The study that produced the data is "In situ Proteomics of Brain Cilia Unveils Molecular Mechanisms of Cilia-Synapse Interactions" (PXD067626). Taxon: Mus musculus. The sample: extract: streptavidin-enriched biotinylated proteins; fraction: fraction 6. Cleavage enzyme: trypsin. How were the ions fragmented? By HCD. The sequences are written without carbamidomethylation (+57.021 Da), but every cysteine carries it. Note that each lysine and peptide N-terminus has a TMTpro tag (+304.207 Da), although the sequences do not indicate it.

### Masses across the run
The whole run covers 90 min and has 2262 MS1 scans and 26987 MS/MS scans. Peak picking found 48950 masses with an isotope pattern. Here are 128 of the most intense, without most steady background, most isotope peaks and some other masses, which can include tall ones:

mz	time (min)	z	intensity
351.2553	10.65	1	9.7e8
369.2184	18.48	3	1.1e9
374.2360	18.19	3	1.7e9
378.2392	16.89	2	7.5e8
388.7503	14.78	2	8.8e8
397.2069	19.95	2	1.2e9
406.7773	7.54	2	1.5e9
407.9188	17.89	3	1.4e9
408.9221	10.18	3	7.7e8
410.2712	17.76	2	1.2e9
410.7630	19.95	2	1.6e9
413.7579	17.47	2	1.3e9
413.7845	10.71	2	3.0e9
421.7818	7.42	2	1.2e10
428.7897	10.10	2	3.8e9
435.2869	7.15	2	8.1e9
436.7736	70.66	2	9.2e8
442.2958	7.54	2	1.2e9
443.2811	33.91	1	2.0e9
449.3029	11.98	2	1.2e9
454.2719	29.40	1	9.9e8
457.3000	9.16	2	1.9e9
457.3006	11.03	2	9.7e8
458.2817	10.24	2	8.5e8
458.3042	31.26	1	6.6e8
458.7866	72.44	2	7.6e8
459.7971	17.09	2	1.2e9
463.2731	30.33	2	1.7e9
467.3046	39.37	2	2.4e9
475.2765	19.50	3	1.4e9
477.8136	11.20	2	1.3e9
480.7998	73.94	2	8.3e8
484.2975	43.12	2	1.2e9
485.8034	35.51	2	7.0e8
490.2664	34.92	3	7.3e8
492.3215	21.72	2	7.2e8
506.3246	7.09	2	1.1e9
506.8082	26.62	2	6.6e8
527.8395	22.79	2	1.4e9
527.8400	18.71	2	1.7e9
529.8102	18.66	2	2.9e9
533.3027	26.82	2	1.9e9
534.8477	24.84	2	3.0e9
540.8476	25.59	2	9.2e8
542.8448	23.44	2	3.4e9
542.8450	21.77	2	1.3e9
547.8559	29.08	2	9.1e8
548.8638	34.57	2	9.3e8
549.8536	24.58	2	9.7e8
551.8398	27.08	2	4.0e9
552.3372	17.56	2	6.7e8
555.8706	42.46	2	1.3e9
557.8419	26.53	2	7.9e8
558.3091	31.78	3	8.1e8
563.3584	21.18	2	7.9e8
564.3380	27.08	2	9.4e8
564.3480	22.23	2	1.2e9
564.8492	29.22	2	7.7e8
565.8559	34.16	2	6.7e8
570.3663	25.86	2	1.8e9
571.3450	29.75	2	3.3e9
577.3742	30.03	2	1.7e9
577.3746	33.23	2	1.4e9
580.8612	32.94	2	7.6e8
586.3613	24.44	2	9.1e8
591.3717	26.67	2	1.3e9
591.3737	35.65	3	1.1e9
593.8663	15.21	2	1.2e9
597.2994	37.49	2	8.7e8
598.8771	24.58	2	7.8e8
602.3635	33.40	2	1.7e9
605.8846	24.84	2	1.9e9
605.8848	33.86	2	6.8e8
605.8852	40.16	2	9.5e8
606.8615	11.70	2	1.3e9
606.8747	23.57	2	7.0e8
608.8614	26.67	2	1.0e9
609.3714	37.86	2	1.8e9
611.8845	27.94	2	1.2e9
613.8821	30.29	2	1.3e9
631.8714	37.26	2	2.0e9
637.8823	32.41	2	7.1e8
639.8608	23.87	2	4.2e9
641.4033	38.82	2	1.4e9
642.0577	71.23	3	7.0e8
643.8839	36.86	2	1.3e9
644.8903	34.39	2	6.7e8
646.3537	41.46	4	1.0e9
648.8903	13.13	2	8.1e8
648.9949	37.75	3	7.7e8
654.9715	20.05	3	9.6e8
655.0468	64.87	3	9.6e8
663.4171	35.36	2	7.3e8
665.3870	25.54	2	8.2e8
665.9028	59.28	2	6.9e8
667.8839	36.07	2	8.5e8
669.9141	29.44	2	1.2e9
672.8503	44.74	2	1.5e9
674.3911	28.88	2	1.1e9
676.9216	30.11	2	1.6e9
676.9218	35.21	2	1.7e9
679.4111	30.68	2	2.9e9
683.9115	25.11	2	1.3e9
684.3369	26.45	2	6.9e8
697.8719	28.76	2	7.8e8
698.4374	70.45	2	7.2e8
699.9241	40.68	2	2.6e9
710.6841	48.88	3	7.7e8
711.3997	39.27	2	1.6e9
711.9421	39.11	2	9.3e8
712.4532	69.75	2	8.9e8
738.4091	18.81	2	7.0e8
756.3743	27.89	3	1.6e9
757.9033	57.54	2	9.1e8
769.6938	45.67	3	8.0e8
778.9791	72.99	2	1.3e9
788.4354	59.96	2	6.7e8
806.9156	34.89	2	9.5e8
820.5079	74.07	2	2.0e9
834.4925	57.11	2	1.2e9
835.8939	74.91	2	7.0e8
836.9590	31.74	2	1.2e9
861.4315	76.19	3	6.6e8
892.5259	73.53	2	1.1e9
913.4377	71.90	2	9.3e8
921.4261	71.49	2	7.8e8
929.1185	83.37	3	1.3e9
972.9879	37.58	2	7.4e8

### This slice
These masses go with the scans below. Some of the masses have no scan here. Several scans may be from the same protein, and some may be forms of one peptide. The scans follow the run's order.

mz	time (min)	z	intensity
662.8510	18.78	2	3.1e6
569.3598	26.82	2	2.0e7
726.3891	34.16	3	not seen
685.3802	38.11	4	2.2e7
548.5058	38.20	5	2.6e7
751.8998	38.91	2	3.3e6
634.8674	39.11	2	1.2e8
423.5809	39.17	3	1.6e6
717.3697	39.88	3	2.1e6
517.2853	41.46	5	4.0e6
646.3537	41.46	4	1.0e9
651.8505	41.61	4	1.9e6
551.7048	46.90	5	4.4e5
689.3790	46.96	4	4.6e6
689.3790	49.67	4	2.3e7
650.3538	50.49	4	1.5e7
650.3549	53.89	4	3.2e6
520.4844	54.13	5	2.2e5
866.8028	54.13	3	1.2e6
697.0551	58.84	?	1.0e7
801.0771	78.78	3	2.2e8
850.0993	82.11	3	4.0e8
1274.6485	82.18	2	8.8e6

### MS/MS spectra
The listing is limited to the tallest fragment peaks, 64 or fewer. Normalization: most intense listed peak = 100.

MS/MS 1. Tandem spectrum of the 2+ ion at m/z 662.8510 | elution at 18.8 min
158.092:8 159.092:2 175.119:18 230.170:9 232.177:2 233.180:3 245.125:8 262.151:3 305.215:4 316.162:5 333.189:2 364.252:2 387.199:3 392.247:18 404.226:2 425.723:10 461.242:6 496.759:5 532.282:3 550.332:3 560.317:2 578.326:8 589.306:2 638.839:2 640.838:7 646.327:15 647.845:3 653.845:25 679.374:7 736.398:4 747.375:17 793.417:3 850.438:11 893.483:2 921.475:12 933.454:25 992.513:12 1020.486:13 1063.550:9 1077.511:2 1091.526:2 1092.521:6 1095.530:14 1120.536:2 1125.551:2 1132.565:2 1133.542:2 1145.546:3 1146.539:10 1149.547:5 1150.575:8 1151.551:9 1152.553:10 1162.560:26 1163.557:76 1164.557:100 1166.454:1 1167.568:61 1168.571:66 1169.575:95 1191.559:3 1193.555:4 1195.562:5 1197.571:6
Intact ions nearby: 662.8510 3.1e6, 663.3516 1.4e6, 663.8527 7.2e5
Ion assignments:
y1 +R 175.119
y2 +S 262.151
y3 +A 333.189
y4 +A 404.226
y6 +GA 532.282
y7 +G 589.306
y8 +G 646.327
y9 +T 747.375
y10 +W 933.454
b1 +S 392.247
b2 +W 578.326
b3 +T 679.374
b4 +G 736.398
b5 +G 793.417
b6 +G 850.438
b7 +A 921.475
b8 +A 992.513
b9 +A 1063.550
b10 +S 1150.575
y1-NH3 158.092
y2-NH3 245.125
y3-NH3 316.162
y4-NH3 387.199
b2-H2O 560.317
b10-H2O 1132.565
a1 364.252
a2 550.332
a7 893.483
p-H2O²⁺ 653.845
immonium W 159.092
tag ion 305.215
Assignment: SWTGGGAAASR, probability 0.99

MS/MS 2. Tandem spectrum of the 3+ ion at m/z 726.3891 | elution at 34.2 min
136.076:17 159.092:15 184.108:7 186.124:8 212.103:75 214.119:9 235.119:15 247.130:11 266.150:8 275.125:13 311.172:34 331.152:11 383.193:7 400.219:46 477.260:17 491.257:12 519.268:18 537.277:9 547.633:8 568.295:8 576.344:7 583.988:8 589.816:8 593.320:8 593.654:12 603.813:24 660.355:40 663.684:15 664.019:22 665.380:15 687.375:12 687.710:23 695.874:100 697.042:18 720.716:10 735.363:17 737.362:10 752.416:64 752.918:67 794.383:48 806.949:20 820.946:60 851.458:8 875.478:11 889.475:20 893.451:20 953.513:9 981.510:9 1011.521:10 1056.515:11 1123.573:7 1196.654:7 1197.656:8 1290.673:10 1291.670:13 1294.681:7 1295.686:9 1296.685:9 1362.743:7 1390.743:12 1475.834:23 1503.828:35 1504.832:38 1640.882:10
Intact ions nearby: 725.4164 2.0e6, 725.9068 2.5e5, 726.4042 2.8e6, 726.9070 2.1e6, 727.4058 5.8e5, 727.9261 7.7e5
Ion assignments:
y4 400.219
y5 +H 537.277
y12 1196.654
b2 +RD 576.344
b5 +QNY 981.510
b5²⁺ 491.257
b7²⁺ +PG 568.295
b8²⁺ +A 603.813
b9²⁺ +I 660.355
b10 +A 1390.743
b10²⁺ 695.874
b11 +I 1503.828
b11²⁺ 752.416
b12 +H 1640.882
b12²⁺ 820.946
b13²⁺ +H 889.475
y4-NH3 383.193
b3-NH3 687.375
a5 953.513
a10 1362.743
a11 1475.834
p-NH3³⁺ 720.716
PN-CO internal 184.108
NV-CO internal 186.124
PN internal 212.103
NV internal 214.119
HP internal 235.119
HH-CO internal 247.130
HH internal 275.125
PNV internal 311.172
immonium Y 136.076
b11²⁺ M+1 752.918
y12 M+1 1197.656
b11 M+1 1504.832
Assignment: RDQNYPGAIAIHHPNVA, probability 0.99

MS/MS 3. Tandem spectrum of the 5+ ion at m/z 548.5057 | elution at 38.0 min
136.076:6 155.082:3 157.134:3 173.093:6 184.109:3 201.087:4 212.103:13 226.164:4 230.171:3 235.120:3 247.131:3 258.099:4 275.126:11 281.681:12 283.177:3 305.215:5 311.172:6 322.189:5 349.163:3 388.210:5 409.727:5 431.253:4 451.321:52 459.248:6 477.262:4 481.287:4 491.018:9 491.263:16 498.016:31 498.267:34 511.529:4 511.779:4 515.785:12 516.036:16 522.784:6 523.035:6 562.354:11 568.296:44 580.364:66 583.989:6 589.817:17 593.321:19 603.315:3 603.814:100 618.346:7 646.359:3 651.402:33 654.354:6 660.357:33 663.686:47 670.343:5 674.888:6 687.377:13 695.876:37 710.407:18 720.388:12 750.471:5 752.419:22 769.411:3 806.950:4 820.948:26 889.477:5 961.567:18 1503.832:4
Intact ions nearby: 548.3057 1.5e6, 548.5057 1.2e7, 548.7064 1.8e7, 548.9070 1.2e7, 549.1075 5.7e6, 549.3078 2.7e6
Relative to scan 2, this peptide measures about 561.35 Da heavier. The peaks in common include that scan's b7²⁺, b8²⁺, b9²⁺, b10²⁺, b11, b11²⁺, b12²⁺ and b13²⁺. Shifted by that mass: that scan's y4 to 961.567 (y6 here).
Ion assignments:
y1 +K 451.321
y1²⁺ 226.164
y2 +E 580.364
y3 +A 651.402
y4 +V 750.471
y6 +PN 961.567
y6²⁺ 481.287
y8²⁺ +HH 618.346
y9²⁺ +I 674.888
y10²⁺ +A 710.407
b4²⁺ 409.727
b5²⁺ +Y 491.263
b7²⁺ +PG 568.296
b8²⁺ +A 603.814
b9²⁺ +I 660.357
b10²⁺ +A 695.876
b11 +I 1503.832
b11²⁺ 752.419
b12²⁺ +H 820.948
b13²⁺ +H 889.477
b13³⁺ 593.321
b15³⁺ +PN 663.686
b17³⁺ +VA 720.388
y2-H2O 562.354
y2-H2O²⁺ 281.681
b3-NH3 687.377
PG internal 155.082
AE-CO internal 173.093
PN-CO internal 184.109
AE internal 201.087
PN internal 212.103
HP internal 235.120
HH-CO internal 247.131
HH internal 275.126
PNV internal 311.172
AIH internal 322.189
HPN internal 349.163
IHH internal 388.210
AIHH internal 459.248
immonium Y 136.076
tag ion 305.215
Assignment: RDQNYPGAIAIHHPNVAEK, probability 0.99

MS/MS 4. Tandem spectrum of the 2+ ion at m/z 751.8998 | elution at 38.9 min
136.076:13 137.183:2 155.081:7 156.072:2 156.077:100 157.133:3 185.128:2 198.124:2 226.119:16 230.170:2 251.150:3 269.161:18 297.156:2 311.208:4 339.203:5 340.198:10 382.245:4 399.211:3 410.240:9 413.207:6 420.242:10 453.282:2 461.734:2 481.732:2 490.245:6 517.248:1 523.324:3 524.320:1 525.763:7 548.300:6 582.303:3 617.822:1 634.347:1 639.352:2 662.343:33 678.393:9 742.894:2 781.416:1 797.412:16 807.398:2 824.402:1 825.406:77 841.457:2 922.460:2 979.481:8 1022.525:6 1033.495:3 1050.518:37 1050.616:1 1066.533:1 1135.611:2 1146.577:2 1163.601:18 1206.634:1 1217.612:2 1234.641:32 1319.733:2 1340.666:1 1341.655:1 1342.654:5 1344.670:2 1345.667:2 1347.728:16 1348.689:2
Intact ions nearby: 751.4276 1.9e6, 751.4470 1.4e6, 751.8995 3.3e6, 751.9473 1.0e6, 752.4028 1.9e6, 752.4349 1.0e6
Ion assignments:
y1 +H 156.077
y2 +I 269.161
y3 +A 340.198
y4 +I 453.282
y5 +A 524.320
y7 +PG 678.393
y8 +Y 841.457
b1 +D 420.242
b2 +Q 548.300
b3 +N 662.343
b4 +Y 825.406
b5 +P 922.460
b6 +G 979.481
b7 +A 1050.518
b8 +I 1163.601
b9 +A 1234.641
b10 +I 1347.728
y2-H2O 251.150
y10-NH3 1066.533
b4-H2O 807.398
b7-NH3 1033.495
b8-NH3 1146.577
b9-NH3 1217.612
a3 634.347
a4 797.412
a7 1022.525
a8 1135.611
a10 1319.733
p-H2O²⁺ 742.894
PG internal 155.081
AI-CO internal 157.133
AI internal 185.128
PGA internal 226.119
PGAI internal 339.203
PGAIA internal 410.240
PGAIAI internal 523.324
immonium Y 136.076
Assignment: DQNYPGAIAIH, probability 0.99

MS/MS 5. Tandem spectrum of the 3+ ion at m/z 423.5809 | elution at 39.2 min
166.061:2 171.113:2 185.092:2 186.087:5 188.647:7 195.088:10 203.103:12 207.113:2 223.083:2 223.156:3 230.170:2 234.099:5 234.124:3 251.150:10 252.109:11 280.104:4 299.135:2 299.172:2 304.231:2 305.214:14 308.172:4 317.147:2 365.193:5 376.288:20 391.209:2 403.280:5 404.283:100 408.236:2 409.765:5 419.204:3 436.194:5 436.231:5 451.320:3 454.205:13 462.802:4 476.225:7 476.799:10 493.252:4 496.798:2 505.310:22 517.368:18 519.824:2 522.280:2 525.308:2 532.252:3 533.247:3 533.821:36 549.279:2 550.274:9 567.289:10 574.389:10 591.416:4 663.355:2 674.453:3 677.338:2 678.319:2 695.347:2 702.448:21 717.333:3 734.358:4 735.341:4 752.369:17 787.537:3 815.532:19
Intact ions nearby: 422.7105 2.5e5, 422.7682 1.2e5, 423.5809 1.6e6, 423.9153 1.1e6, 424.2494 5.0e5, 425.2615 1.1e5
Ion assignments:
y2 +PS 203.103
y4 +GG 317.147
y5 +H 454.205
y6 +L 567.289
y7 +Q 695.347
y8 +G 752.369
b1 +V 404.283
b2 +L 517.368
b3 +G 574.389
b4 +Q 702.448
b5 +L 815.532
b6²⁺ +H 476.799
b7²⁺ +G 505.310
b8²⁺ +G 533.821
y2-H2O 185.092
y4-H2O 299.135
y5-H2O 436.194
y6-H2O 549.279
y7-H2O 677.338
y7-NH3 678.319
y8-H2O 734.358
y8-NH3 735.341
b7-NH3²⁺ 496.798
b8-NH3²⁺ 525.308
a1 376.288
a4 674.453
a5 787.537
LG internal 171.113
GQ internal 186.087
HG internal 195.088
LH-CO internal 223.156
LH internal 251.150
HGG internal 252.109
LGQ internal 299.172
LHG internal 308.172
LHGG internal 365.193
GQLH internal 436.231
tag ion 305.214
Assignment: VLGQLHGGPS, probability 0.99

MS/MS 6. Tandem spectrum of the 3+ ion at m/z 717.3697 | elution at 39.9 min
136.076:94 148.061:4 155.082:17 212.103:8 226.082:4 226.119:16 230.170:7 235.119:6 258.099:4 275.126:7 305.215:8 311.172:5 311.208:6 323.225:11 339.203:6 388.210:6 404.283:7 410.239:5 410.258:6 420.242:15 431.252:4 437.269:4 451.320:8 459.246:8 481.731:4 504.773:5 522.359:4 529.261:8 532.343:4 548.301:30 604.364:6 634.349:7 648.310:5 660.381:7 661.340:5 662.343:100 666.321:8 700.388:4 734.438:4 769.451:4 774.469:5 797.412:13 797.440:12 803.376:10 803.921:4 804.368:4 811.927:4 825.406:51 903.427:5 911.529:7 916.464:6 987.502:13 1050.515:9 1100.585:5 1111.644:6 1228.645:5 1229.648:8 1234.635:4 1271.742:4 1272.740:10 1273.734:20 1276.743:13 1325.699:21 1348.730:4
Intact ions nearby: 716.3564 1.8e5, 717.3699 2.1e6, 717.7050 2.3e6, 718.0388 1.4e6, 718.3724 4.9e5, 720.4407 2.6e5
Relative to scan 4, the neutral mass is about 647.30 Da heavier. Recurring here: scan 4's b1, b2, b3, b4, b7 and b9. Shifted by that mass: scan 4's y1 to 803.376 (y7 here), y2 to 916.464 (y8 here), y3 to 987.502 (y9 here), y4 to 1100.585 (y10 here), y7 to 1325.699 (y13 here).
Ion assignments:
y1 +E 148.061
y5 529.261
y6 +H 666.321
y7 +H 803.376
y8 +I 916.464
y9 +A 987.502
y10 +I 1100.585
y12 +GA 1228.645
y13 +P 1325.699
b1 +D 420.242
b2 +Q 548.301
b3 +N 662.343
b4 +Y 825.406
b7 +PGA 1050.515
b9 +IA 1234.635
y6-H2O 648.310
a3 634.349
a4 797.412
PG internal 155.082
PN internal 212.103
PGA internal 226.119
HP internal 235.119
HH internal 275.126
PNV internal 311.172
PGAI internal 339.203
IHH internal 388.210
PGAIA internal 410.239
AIHH internal 459.246
immonium Y 136.076
tag ion 305.215
Assignment: DQNYPGAIAIHHPNVAE, probability 0.99

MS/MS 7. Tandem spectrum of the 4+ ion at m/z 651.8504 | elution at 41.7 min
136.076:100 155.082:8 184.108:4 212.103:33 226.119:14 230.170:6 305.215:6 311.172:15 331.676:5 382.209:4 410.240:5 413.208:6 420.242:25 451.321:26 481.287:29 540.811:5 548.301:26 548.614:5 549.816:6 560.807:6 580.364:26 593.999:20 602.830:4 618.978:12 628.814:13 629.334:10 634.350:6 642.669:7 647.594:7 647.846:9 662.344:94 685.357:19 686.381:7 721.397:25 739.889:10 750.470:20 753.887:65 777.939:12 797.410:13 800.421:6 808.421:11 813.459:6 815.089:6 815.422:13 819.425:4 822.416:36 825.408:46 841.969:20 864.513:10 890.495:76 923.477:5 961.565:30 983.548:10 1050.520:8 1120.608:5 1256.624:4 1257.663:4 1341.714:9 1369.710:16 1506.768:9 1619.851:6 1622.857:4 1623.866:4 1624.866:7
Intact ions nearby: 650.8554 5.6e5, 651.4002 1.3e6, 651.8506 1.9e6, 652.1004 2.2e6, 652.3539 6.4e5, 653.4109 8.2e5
Ion assignments: no ion series assigned
Assignment: unassigned

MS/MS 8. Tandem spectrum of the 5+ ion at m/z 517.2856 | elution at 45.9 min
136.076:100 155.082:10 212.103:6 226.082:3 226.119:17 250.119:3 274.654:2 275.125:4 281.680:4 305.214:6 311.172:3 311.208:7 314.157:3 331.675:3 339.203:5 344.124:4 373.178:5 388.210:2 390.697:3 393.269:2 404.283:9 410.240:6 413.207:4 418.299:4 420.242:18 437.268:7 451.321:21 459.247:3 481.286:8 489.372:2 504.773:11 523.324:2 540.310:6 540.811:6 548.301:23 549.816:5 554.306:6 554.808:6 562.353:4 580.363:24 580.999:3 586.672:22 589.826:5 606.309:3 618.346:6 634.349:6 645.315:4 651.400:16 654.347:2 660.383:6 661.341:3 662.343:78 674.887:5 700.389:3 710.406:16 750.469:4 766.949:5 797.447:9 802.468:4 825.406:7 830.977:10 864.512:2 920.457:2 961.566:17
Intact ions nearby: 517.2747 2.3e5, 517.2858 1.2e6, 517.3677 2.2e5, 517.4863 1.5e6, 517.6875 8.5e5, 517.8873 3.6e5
Relative to scan 3, this peptide measures about 156.10 Da lighter. The peaks in common include scan 3's y2, y3, y4, y6, y6²⁺, y8²⁺, y9²⁺ and y10²⁺.
Ion assignments:
y1 +K 451.321
y2 +E 580.363
y3 +A 651.400
y4 +V 750.469
y5 +N 864.512
y6 +P 961.566
y6²⁺ 481.286
y7²⁺ +H 549.816
y8²⁺ +H 618.346
y9²⁺ +I 674.887
y10²⁺ +A 710.406
y11²⁺ +I 766.949
y12²⁺ +A 802.468
y13²⁺ +G 830.977
y14³⁺ +P 586.672
b1 +D 420.242
b2 +Q 548.301
b3 +N 662.343
b4 +Y 825.406
y2-H2O 562.353
y2-H2O²⁺ 281.680
y7-H2O²⁺ 540.811
b3-NH3 645.315
a3 634.349
PG internal 155.082
PN internal 212.103
PGA internal 226.119
HH internal 275.125
PNV internal 311.172
PGAI internal 339.203
IHH internal 388.210
PGAIA internal 410.240
AIHH internal 459.247
PGAIAI internal 523.324
immonium Y 136.076
tag ion 305.214
Assignment: DQNYPGAIAIHHPNVAEK, probability 0.99

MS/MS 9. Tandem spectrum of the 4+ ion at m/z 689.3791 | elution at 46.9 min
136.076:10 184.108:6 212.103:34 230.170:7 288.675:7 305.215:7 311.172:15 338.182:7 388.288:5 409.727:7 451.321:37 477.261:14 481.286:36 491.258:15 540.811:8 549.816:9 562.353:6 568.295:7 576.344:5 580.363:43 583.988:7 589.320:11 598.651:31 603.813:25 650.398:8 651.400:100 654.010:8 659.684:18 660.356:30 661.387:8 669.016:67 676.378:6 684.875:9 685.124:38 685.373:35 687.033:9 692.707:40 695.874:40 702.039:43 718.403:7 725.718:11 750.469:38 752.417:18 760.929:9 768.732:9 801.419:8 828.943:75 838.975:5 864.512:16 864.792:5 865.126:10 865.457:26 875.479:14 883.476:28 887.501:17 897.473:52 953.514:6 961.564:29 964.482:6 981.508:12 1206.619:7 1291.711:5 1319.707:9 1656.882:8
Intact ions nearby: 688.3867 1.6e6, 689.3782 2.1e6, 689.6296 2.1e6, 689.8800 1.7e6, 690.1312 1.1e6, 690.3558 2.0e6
Relative to scan 3, the neutral mass is about 16.00 Da heavier. Recurring here: scan 3's b10²⁺, b11²⁺, y1, y2, y3, y4, y6 and y6²⁺. Shifted by that mass, divided by the ion's charge: that scan's b12²⁺ to 828.943, b13²⁺ to 897.473, b13³⁺ to 598.651, b15³⁺ to 669.016, b17³⁺ to 725.718.
Ion assignments:
y1 +K 451.321
y2 +E 580.363
y3 +A 651.400
y4 +V 750.469
y5 +N 864.512
y6 +P 961.564
y6²⁺ 481.286
y7²⁺ +H 549.816
y10²⁺ +AIH(+15.99) 718.403
y13²⁺ +GAI 838.975
y14²⁺ +P 887.501
b2 +RD 576.344
b2²⁺ 288.675
b4²⁺ +QN 409.727
b5 +Y 981.508
b5²⁺ 491.258
b7²⁺ +PG 568.295
b8 +A 1206.619
b8²⁺ 603.813
b9 +I 1319.707
b9²⁺ 660.356
b10²⁺ +A 695.874
b11²⁺ +I 752.417
b12 +H(+15.99) 1656.882
b12²⁺ 828.943
b13²⁺ +H 897.473
b13³⁺ 598.651
b15³⁺ +PN 669.016
b16³⁺ +V 702.039
b17³⁺ +A 725.718
b18³⁺ +E 768.732
y2-H2O 562.353
y7-H2O²⁺ 540.811
b4-NH3 801.419
b5-NH3 964.482
a5 953.514
a9 1291.711
p-H2O⁴⁺ 684.875
p-NH3⁴⁺ 685.124
PN-CO internal 184.108
PN internal 212.103
PNV internal 311.172
AIH(+15.99) internal 338.182
immonium Y 136.076
tag ion 305.215
p-NH3⁴⁺ M+1 685.373
Assignment: RDQNYPGAIAIH(+15.99)HPNVAEK, probability 0.90

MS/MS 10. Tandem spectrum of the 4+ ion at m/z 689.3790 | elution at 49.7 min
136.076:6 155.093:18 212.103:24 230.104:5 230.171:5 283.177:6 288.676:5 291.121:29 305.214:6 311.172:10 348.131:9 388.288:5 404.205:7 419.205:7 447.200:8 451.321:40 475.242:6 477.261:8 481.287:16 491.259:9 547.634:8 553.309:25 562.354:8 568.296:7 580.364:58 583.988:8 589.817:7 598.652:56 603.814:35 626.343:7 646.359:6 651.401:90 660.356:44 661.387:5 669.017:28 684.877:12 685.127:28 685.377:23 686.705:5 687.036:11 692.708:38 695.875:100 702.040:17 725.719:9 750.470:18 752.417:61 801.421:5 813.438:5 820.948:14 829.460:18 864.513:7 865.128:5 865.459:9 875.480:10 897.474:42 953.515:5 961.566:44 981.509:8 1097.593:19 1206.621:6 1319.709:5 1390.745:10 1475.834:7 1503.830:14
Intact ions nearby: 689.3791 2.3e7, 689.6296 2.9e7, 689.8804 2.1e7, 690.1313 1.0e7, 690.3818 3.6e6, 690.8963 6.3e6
Same precursor as scan 9, but 3 min later. A modification may sit on another residue here, which would move the fragments between the two sites. Recurring here: that scan's b17³⁺, y1, y2, y3, y4, y5, y6 and y6²⁺.
Ion assignments:
y1 +K 451.321
y2 +E 580.364
y3 +A 651.401
y4 +V 750.470
y5 +N 864.513
y6 +P 961.566
y6²⁺ 481.287
y8²⁺ +HH(+15.99) 626.343
y15³⁺ 646.359
b2²⁺ +RD 288.676
b5 +QNY 981.509
b5²⁺ 491.259
b7²⁺ +PG 568.296
b8 +A 1206.621
b8²⁺ 603.814
b9 +I 1319.709
b9²⁺ 660.356
b10 +A 1390.745
b10²⁺ 695.875
b11 +I 1503.830
b11²⁺ 752.417
b12²⁺ +H 820.948
b12³⁺ 547.634
b13²⁺ +H(+15.99) 897.474
b13³⁺ 598.652
b15³⁺ +PN 669.017
b16³⁺ +V 702.040
b17³⁺ +A 725.719
y2-H2O 562.354
y7-NH3 1097.593
b4-NH3 801.421
a5 953.515
a11 1475.834
p-H2O⁴⁺ 684.877
p-NH3⁴⁺ 685.127
PN internal 212.103
HH(+15.99) internal 291.121
PNV internal 311.172
IHH(+15.99) internal 404.205
AIHH(+15.99) internal 475.242
immonium Y 136.076
tag ion 305.214
p-NH3⁴⁺ M+1 685.377
Assignment: RDQNYPGAIAIHH(+15.99)PNVAEK, probability 0.85

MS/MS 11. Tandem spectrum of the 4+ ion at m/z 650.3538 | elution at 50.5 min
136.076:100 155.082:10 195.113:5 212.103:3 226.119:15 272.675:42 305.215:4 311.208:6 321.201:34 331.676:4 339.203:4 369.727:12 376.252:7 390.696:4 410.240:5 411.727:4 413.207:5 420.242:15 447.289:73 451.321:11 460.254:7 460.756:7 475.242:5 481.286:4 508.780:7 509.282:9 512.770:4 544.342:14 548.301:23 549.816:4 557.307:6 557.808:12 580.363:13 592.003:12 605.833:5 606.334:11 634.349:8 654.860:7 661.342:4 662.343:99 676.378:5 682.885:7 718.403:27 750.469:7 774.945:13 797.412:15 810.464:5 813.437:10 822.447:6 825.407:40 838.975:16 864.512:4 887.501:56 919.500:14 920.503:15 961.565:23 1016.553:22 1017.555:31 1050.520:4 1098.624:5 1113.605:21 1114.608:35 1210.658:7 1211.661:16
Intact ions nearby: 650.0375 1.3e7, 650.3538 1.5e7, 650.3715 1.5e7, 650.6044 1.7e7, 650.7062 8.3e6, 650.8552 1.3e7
Relative to scan 8, this peptide measures about 15.99 Da heavier. Recurring here: that scan's b4, y1, y2, y4, y5, y6, y6²⁺ and y7²⁺. Shifted by that mass, divided by the ion's charge: that scan's y9²⁺ to 682.885, y10²⁺ to 718.403, y11²⁺ to 774.945, y12²⁺ to 810.464, y13²⁺ to 838.975.
Ion assignments:
y1 +K 451.321
y2 +E 580.363
y4 +VA 750.469
y5 +N 864.512
y6 +P 961.565
y6²⁺ 481.286
y7 +H 1098.624
y7²⁺ 549.816
y9²⁺ +IH(+15.99) 682.885
y10²⁺ +A 718.403
y11²⁺ +I 774.945
y12²⁺ +A 810.464
y13²⁺ +G 838.975
y14²⁺ +P 887.501
y14³⁺ 592.003
b1 +D 420.242
b2 +Q 548.301
b3 +N 662.343
b4 +Y 825.407
b7 +PGA 1050.520
a3 634.349
a4 797.412
PG internal 155.082
PN internal 212.103
PGA internal 226.119
PGAI internal 339.203
PGAIA internal 410.240
AIH(+15.99)H internal 475.242
immonium Y 136.076
tag ion 305.215
Assignment: DQNYPGAIAIH(+15.99)HPNVAEK, probability 0.60; DQNYPGAIAIHH(+15.99)PNVAEK, probability 0.15
Too few site-determining ions to place the modification firmly.

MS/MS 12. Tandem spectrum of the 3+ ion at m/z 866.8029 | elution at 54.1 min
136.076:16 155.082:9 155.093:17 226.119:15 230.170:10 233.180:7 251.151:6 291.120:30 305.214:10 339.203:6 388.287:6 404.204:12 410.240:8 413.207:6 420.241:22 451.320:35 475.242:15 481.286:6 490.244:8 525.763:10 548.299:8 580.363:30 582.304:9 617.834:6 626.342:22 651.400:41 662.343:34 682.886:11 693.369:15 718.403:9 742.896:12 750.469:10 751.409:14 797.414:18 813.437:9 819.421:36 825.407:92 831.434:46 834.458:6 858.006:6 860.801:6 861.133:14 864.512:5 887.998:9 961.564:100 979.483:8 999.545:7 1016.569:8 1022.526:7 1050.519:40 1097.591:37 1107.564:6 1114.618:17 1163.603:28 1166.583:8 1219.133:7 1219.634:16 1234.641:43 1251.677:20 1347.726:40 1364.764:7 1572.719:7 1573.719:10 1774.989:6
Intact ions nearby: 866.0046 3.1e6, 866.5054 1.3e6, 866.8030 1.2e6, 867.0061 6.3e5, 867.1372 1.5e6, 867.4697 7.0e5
Relative to scan 8, the neutral mass is about 16.00 Da heavier. Shared peaks include that scan's b4, y1, y2, y3, y4, y5, y6 and y6²⁺. Shifted by that mass, divided by the ion's charge: that scan's y8²⁺ to 626.342, y9²⁺ to 682.886, y10²⁺ to 718.403.
Ion assignments:
y1 +K 451.320
y2 +E 580.363
y3 +A 651.400
y4 +V 750.469
y5 +N 864.512
y6 +P 961.564
y6²⁺ 481.286
y7 +H(+15.99) 1114.618
y8 +H 1251.677
y8²⁺ 626.342
y9 +I 1364.764
y9²⁺ 682.886
y10²⁺ +A 718.403
b1 +D 420.241
b2 +Q 548.299
b3 +N 662.343
b4 +Y 825.407
b6 +PG 979.483
b7 +A 1050.519
b8 +I 1163.603
b9 +A 1234.641
b10 +I 1347.726
b11²⁺ +H 742.896
b12²⁺ +H(+15.99) 819.421
y7-NH3 1097.591
y8-NH3²⁺ 617.834
a4 797.414
a7 1022.526
p-H2O³⁺ 860.801
p-NH3³⁺ 861.133
PG internal 155.082
PGA internal 226.119
IH internal 251.151
HH(+15.99) internal 291.120
PGAI internal 339.203
IHH(+15.99) internal 404.204
PGAIA internal 410.240
AIHH(+15.99) internal 475.242
immonium Y 136.076
tag ion 305.214
Assignment: DQNYPGAIAIHH(+15.99)PNVAEK, probability 0.90

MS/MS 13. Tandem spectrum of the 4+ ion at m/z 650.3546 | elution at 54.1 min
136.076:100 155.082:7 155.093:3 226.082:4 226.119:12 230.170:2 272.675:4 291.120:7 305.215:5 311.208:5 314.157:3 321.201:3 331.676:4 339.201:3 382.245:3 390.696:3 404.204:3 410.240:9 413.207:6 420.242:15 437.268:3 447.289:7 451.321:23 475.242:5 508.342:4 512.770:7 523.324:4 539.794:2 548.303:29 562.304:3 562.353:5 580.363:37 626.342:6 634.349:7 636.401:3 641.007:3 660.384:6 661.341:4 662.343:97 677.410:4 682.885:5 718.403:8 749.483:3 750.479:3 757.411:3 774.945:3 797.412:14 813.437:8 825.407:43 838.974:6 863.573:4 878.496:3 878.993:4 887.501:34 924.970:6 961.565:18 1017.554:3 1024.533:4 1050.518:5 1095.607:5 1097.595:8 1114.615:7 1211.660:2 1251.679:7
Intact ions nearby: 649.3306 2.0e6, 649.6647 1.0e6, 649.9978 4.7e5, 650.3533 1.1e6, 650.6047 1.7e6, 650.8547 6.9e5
Same neutral mass as scan 12, in a different charge state and at about the same time. Shared peaks include scan 12's y1, y2, y6, y7, y8, y8²⁺, y9²⁺ and y10²⁺.
Ion assignments:
y1 +K 451.321
y2 +E 580.363
y6 961.565
y7 +H(+15.99) 1114.615
y8 +H 1251.679
y8²⁺ 626.342
y9²⁺ +I 682.885
y10²⁺ +A 718.403
y11²⁺ +I 774.945
y13²⁺ +GA 838.974
y14²⁺ +P 887.501
b1 +D 420.242
b2 +Q 548.303
b3 +N 662.343
b4 +Y 825.407
b7 +PGA 1050.518
b14²⁺ 924.970
y2-H2O 562.353
y7-NH3 1097.595
y14-H2O²⁺ 878.496
y14-NH3²⁺ 878.993
a3 634.349
a4 797.412
PG internal 155.082
PGA internal 226.119
HH(+15.99) internal 291.120
PGAI internal 339.201
IHH(+15.99) internal 404.204
PGAIA internal 410.240
AIHH(+15.99) internal 475.242
PGAIAI internal 523.324
immonium Y 136.076
tag ion 305.215
Assignment: DQNYPGAIAIHH(+15.99)PNVAEK, probability 0.80; DQNYPGAIAIH(+15.99)HPNVAEK, probability 0.05
Too few site-determining ions to place the modification firmly.

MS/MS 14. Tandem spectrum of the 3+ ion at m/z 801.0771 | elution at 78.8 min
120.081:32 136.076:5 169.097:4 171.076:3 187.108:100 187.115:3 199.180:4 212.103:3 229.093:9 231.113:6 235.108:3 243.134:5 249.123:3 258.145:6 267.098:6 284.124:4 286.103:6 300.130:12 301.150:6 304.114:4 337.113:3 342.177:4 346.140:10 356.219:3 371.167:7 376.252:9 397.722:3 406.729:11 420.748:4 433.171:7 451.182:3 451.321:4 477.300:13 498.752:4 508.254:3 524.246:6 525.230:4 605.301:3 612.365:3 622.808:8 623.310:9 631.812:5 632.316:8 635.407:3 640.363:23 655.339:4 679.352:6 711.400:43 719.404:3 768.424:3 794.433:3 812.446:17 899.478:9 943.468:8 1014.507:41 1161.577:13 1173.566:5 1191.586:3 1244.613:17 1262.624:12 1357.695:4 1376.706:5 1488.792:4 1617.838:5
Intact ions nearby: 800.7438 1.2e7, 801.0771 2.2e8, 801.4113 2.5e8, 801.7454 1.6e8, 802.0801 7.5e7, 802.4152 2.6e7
Ion assignments:
y2 +PA 187.108
y3 +N 301.150
b1 +A 376.252
b2 +T 477.300
b3 +Y 640.363
b4 +A 711.400
b5 +T 812.446
b6 +S 899.478
b7 +D 1014.507
b8 +F 1161.577
b9 +T 1262.624
b11 +LL 1488.792
b12 +E 1617.838
y2-H2O 169.097
y3-NH3 284.124
b5-H2O 794.433
b9-H2O 1244.613
b10-H2O 1357.695
a3 612.365
NP internal 212.103
NN internal 229.093
FT-H2O internal 231.113
YA internal 235.108
LE internal 243.134
FT internal 249.123
TSD-H2O internal 286.103
NNA internal 300.130
TSD internal 304.114
LNN internal 342.177
LLE internal 356.219
NNAA internal 371.167
TSDF internal 451.182
immonium F 120.081
immonium Y 136.076
Assignment: ATYATSDFTLLELNNAANPA, probability 0.99

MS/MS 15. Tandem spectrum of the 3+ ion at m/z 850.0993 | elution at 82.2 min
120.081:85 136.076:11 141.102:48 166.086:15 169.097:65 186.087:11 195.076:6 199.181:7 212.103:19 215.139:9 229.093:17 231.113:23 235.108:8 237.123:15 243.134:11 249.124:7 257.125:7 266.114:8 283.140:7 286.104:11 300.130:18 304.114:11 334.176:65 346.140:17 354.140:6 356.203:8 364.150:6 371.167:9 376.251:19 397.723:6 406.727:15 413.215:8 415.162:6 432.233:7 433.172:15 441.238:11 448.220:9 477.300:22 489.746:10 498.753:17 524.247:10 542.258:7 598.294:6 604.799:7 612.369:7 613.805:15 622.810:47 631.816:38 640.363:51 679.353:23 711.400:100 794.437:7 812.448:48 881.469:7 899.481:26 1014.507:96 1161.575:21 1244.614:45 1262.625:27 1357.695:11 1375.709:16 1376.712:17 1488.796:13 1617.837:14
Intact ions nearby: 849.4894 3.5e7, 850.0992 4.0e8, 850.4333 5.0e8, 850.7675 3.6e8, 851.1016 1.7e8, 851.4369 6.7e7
Compared with scan 14, the neutral mass is about 147.07 Da heavier. Recurring here: that scan's b4, b5, b6, b7, b8, b9, b11 and b12. Shifted by that mass: that scan's y2 to 334.176 (y3 here), y3 to 448.220 (y4 here).
Ion assignments:
y1 +F 166.086
y2 +A 237.123
y3 +P 334.176
y4 +N 448.220
b1 +A 376.251
b2 +T 477.300
b3 +Y 640.363
b4 +A 711.400
b5 +T 812.448
b6 +S 899.481
b7 +D 1014.507
b8 +F 1161.575
b9 +T 1262.625
b10 +L 1375.709
b11 +L 1488.796
b12 +E 1617.837
b5-H2O 794.437
b6-H2O 881.469
b9-H2O 1244.614
b10-H2O 1357.695
a3 612.369
PA-CO internal 141.102
PA internal 169.097
NA internal 186.087
NP internal 212.103
TL internal 215.139
NN internal 229.093
FT-H2O internal 231.113
YA internal 235.108
LE internal 243.134
FT internal 249.124
NAA internal 257.125
ANP internal 283.140
TSD-H2O internal 286.104
NNA internal 300.130
TSD internal 304.114
DFT-H2O internal 346.140
DFT internal 364.150
NNAA internal 371.167
LNNA internal 413.215
immonium F 120.081
immonium Y 136.076
b10 M+1 1376.712
Assignment: ATYATSDFTLLELNNAANPAF, probability 0.99

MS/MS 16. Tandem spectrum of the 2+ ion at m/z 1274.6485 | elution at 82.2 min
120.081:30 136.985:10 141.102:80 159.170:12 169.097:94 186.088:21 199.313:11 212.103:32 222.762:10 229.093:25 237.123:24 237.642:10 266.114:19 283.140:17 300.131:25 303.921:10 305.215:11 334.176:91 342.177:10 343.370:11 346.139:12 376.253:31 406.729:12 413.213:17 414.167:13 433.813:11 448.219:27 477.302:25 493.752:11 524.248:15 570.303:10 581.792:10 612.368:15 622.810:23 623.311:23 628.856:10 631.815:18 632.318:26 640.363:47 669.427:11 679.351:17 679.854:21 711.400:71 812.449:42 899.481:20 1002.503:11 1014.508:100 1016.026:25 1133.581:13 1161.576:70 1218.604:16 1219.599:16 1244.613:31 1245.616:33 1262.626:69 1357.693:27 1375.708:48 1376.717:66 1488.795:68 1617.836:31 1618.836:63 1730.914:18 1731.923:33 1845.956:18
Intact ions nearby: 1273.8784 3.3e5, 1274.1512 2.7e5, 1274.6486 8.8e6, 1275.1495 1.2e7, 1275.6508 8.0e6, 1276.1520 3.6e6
The same neutral mass as scan 15, at another charge and at about the same time. The peaks in common include that scan's b8, b9, b10, b11, b12, y2, y3 and y4.
Ion assignments:
y2 +AF 237.123
y3 +P 334.176
y4 +N 448.219
b1 +A 376.253
b2 +T 477.302
b3 +Y 640.363
b4 +A 711.400
b5 +T 812.449
b6 +S 899.481
b7 +D 1014.508
b8 +F 1161.576
b9 +T 1262.626
b10 +L 1375.708
b11 +L 1488.795
b12 +E 1617.836
b13 +L 1730.914
b9-H2O 1244.613
b10-H2O 1357.693
a3 612.368
a8 1133.581
PA-CO internal 141.102
PA internal 169.097
NA internal 186.088
NP internal 212.103
NN internal 229.093
ANP internal 283.140
NNA internal 300.131
LNN internal 342.177
LNNA internal 413.213
immonium F 120.081
tag ion 305.215
b9-H2O M+1 1245.616
b10 M+1 1376.717
b13 M+1 1731.923
Assignment: ATYATSDFTLLELNNAANPAF, probability 0.99

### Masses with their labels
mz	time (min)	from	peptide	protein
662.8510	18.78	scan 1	SWTGGGAAASR	Protease 1 (P15636) of Achromobacter lyticus, a contaminant
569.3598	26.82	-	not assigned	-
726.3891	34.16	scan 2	RDQNYPGAIAIHHPNVA	Protease 1 (P15636) of Achromobacter lyticus, a contaminant
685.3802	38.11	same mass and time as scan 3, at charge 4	RDQNYPGAIAIHHPNVAEK	Protease 1 (P15636) of Achromobacter lyticus, a contaminant
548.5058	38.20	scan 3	RDQNYPGAIAIHHPNVAEK	Protease 1 (P15636) of Achromobacter lyticus, a contaminant
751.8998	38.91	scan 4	DQNYPGAIAIH	Protease 1 (P15636) of Achromobacter lyticus, a contaminant
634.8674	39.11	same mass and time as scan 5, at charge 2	VLGQLHGGPS	Protease 1 (P15636) of Achromobacter lyticus, a contaminant
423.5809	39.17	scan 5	VLGQLHGGPS	Protease 1 (P15636) of Achromobacter lyticus, a contaminant
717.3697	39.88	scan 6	DQNYPGAIAIHHPNVAE	Protease 1 (P15636) of Achromobacter lyticus, a contaminant
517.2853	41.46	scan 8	DQNYPGAIAIHHPNVAEK	Protease 1 (P15636) of Achromobacter lyticus, a contaminant
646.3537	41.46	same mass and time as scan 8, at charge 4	DQNYPGAIAIHHPNVAEK	Protease 1 (P15636) of Achromobacter lyticus, a contaminant
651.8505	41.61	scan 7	not assigned	-
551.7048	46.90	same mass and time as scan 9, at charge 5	RDQNYPGAIAIH(+15.99)HPNVAEK	Protease 1 (P15636) of Achromobacter lyticus, a contaminant
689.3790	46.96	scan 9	RDQNYPGAIAIH(+15.99)HPNVAEK	Protease 1 (P15636) of Achromobacter lyticus, a contaminant
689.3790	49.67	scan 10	RDQNYPGAIAIHH(+15.99)PNVAEK	Protease 1 (P15636) of Achromobacter lyticus, a contaminant
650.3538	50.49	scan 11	DQNYPGAIAIH(+15.99)HPNVAEK (uncertain)	Protease 1 (P15636) of Achromobacter lyticus, a contaminant, if the peptide is right
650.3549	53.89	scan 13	DQNYPGAIAIHH(+15.99)PNVAEK (site uncertain)	Protease 1 (P15636) of Achromobacter lyticus, a contaminant
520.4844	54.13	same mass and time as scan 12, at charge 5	DQNYPGAIAIHH(+15.99)PNVAEK	Protease 1 (P15636) of Achromobacter lyticus, a contaminant
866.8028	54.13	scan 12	DQNYPGAIAIHH(+15.99)PNVAEK	Protease 1 (P15636) of Achromobacter lyticus, a contaminant
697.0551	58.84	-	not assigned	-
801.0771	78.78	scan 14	ATYATSDFTLLELNNAANPA	Protease 1 (P15636) of Achromobacter lyticus, a contaminant
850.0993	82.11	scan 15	ATYATSDFTLLELNNAANPAF	Protease 1 (P15636) of Achromobacter lyticus, a contaminant
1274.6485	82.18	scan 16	ATYATSDFTLLELNNAANPAF	Protease 1 (P15636) of Achromobacter lyticus, a contaminant

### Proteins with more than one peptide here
- Scans 1, 2, 3, 4, 5, 6, 8, 9, 10, 12, 13, 14, 15 and 16: 9 peptides of Protease 1 (P15636, Achromobacter lyticus), a common contaminant. These scans cover residues 312-332, 342-360, 410-419 and 438-448 of its 653 residues. Scan 11 may belong here too.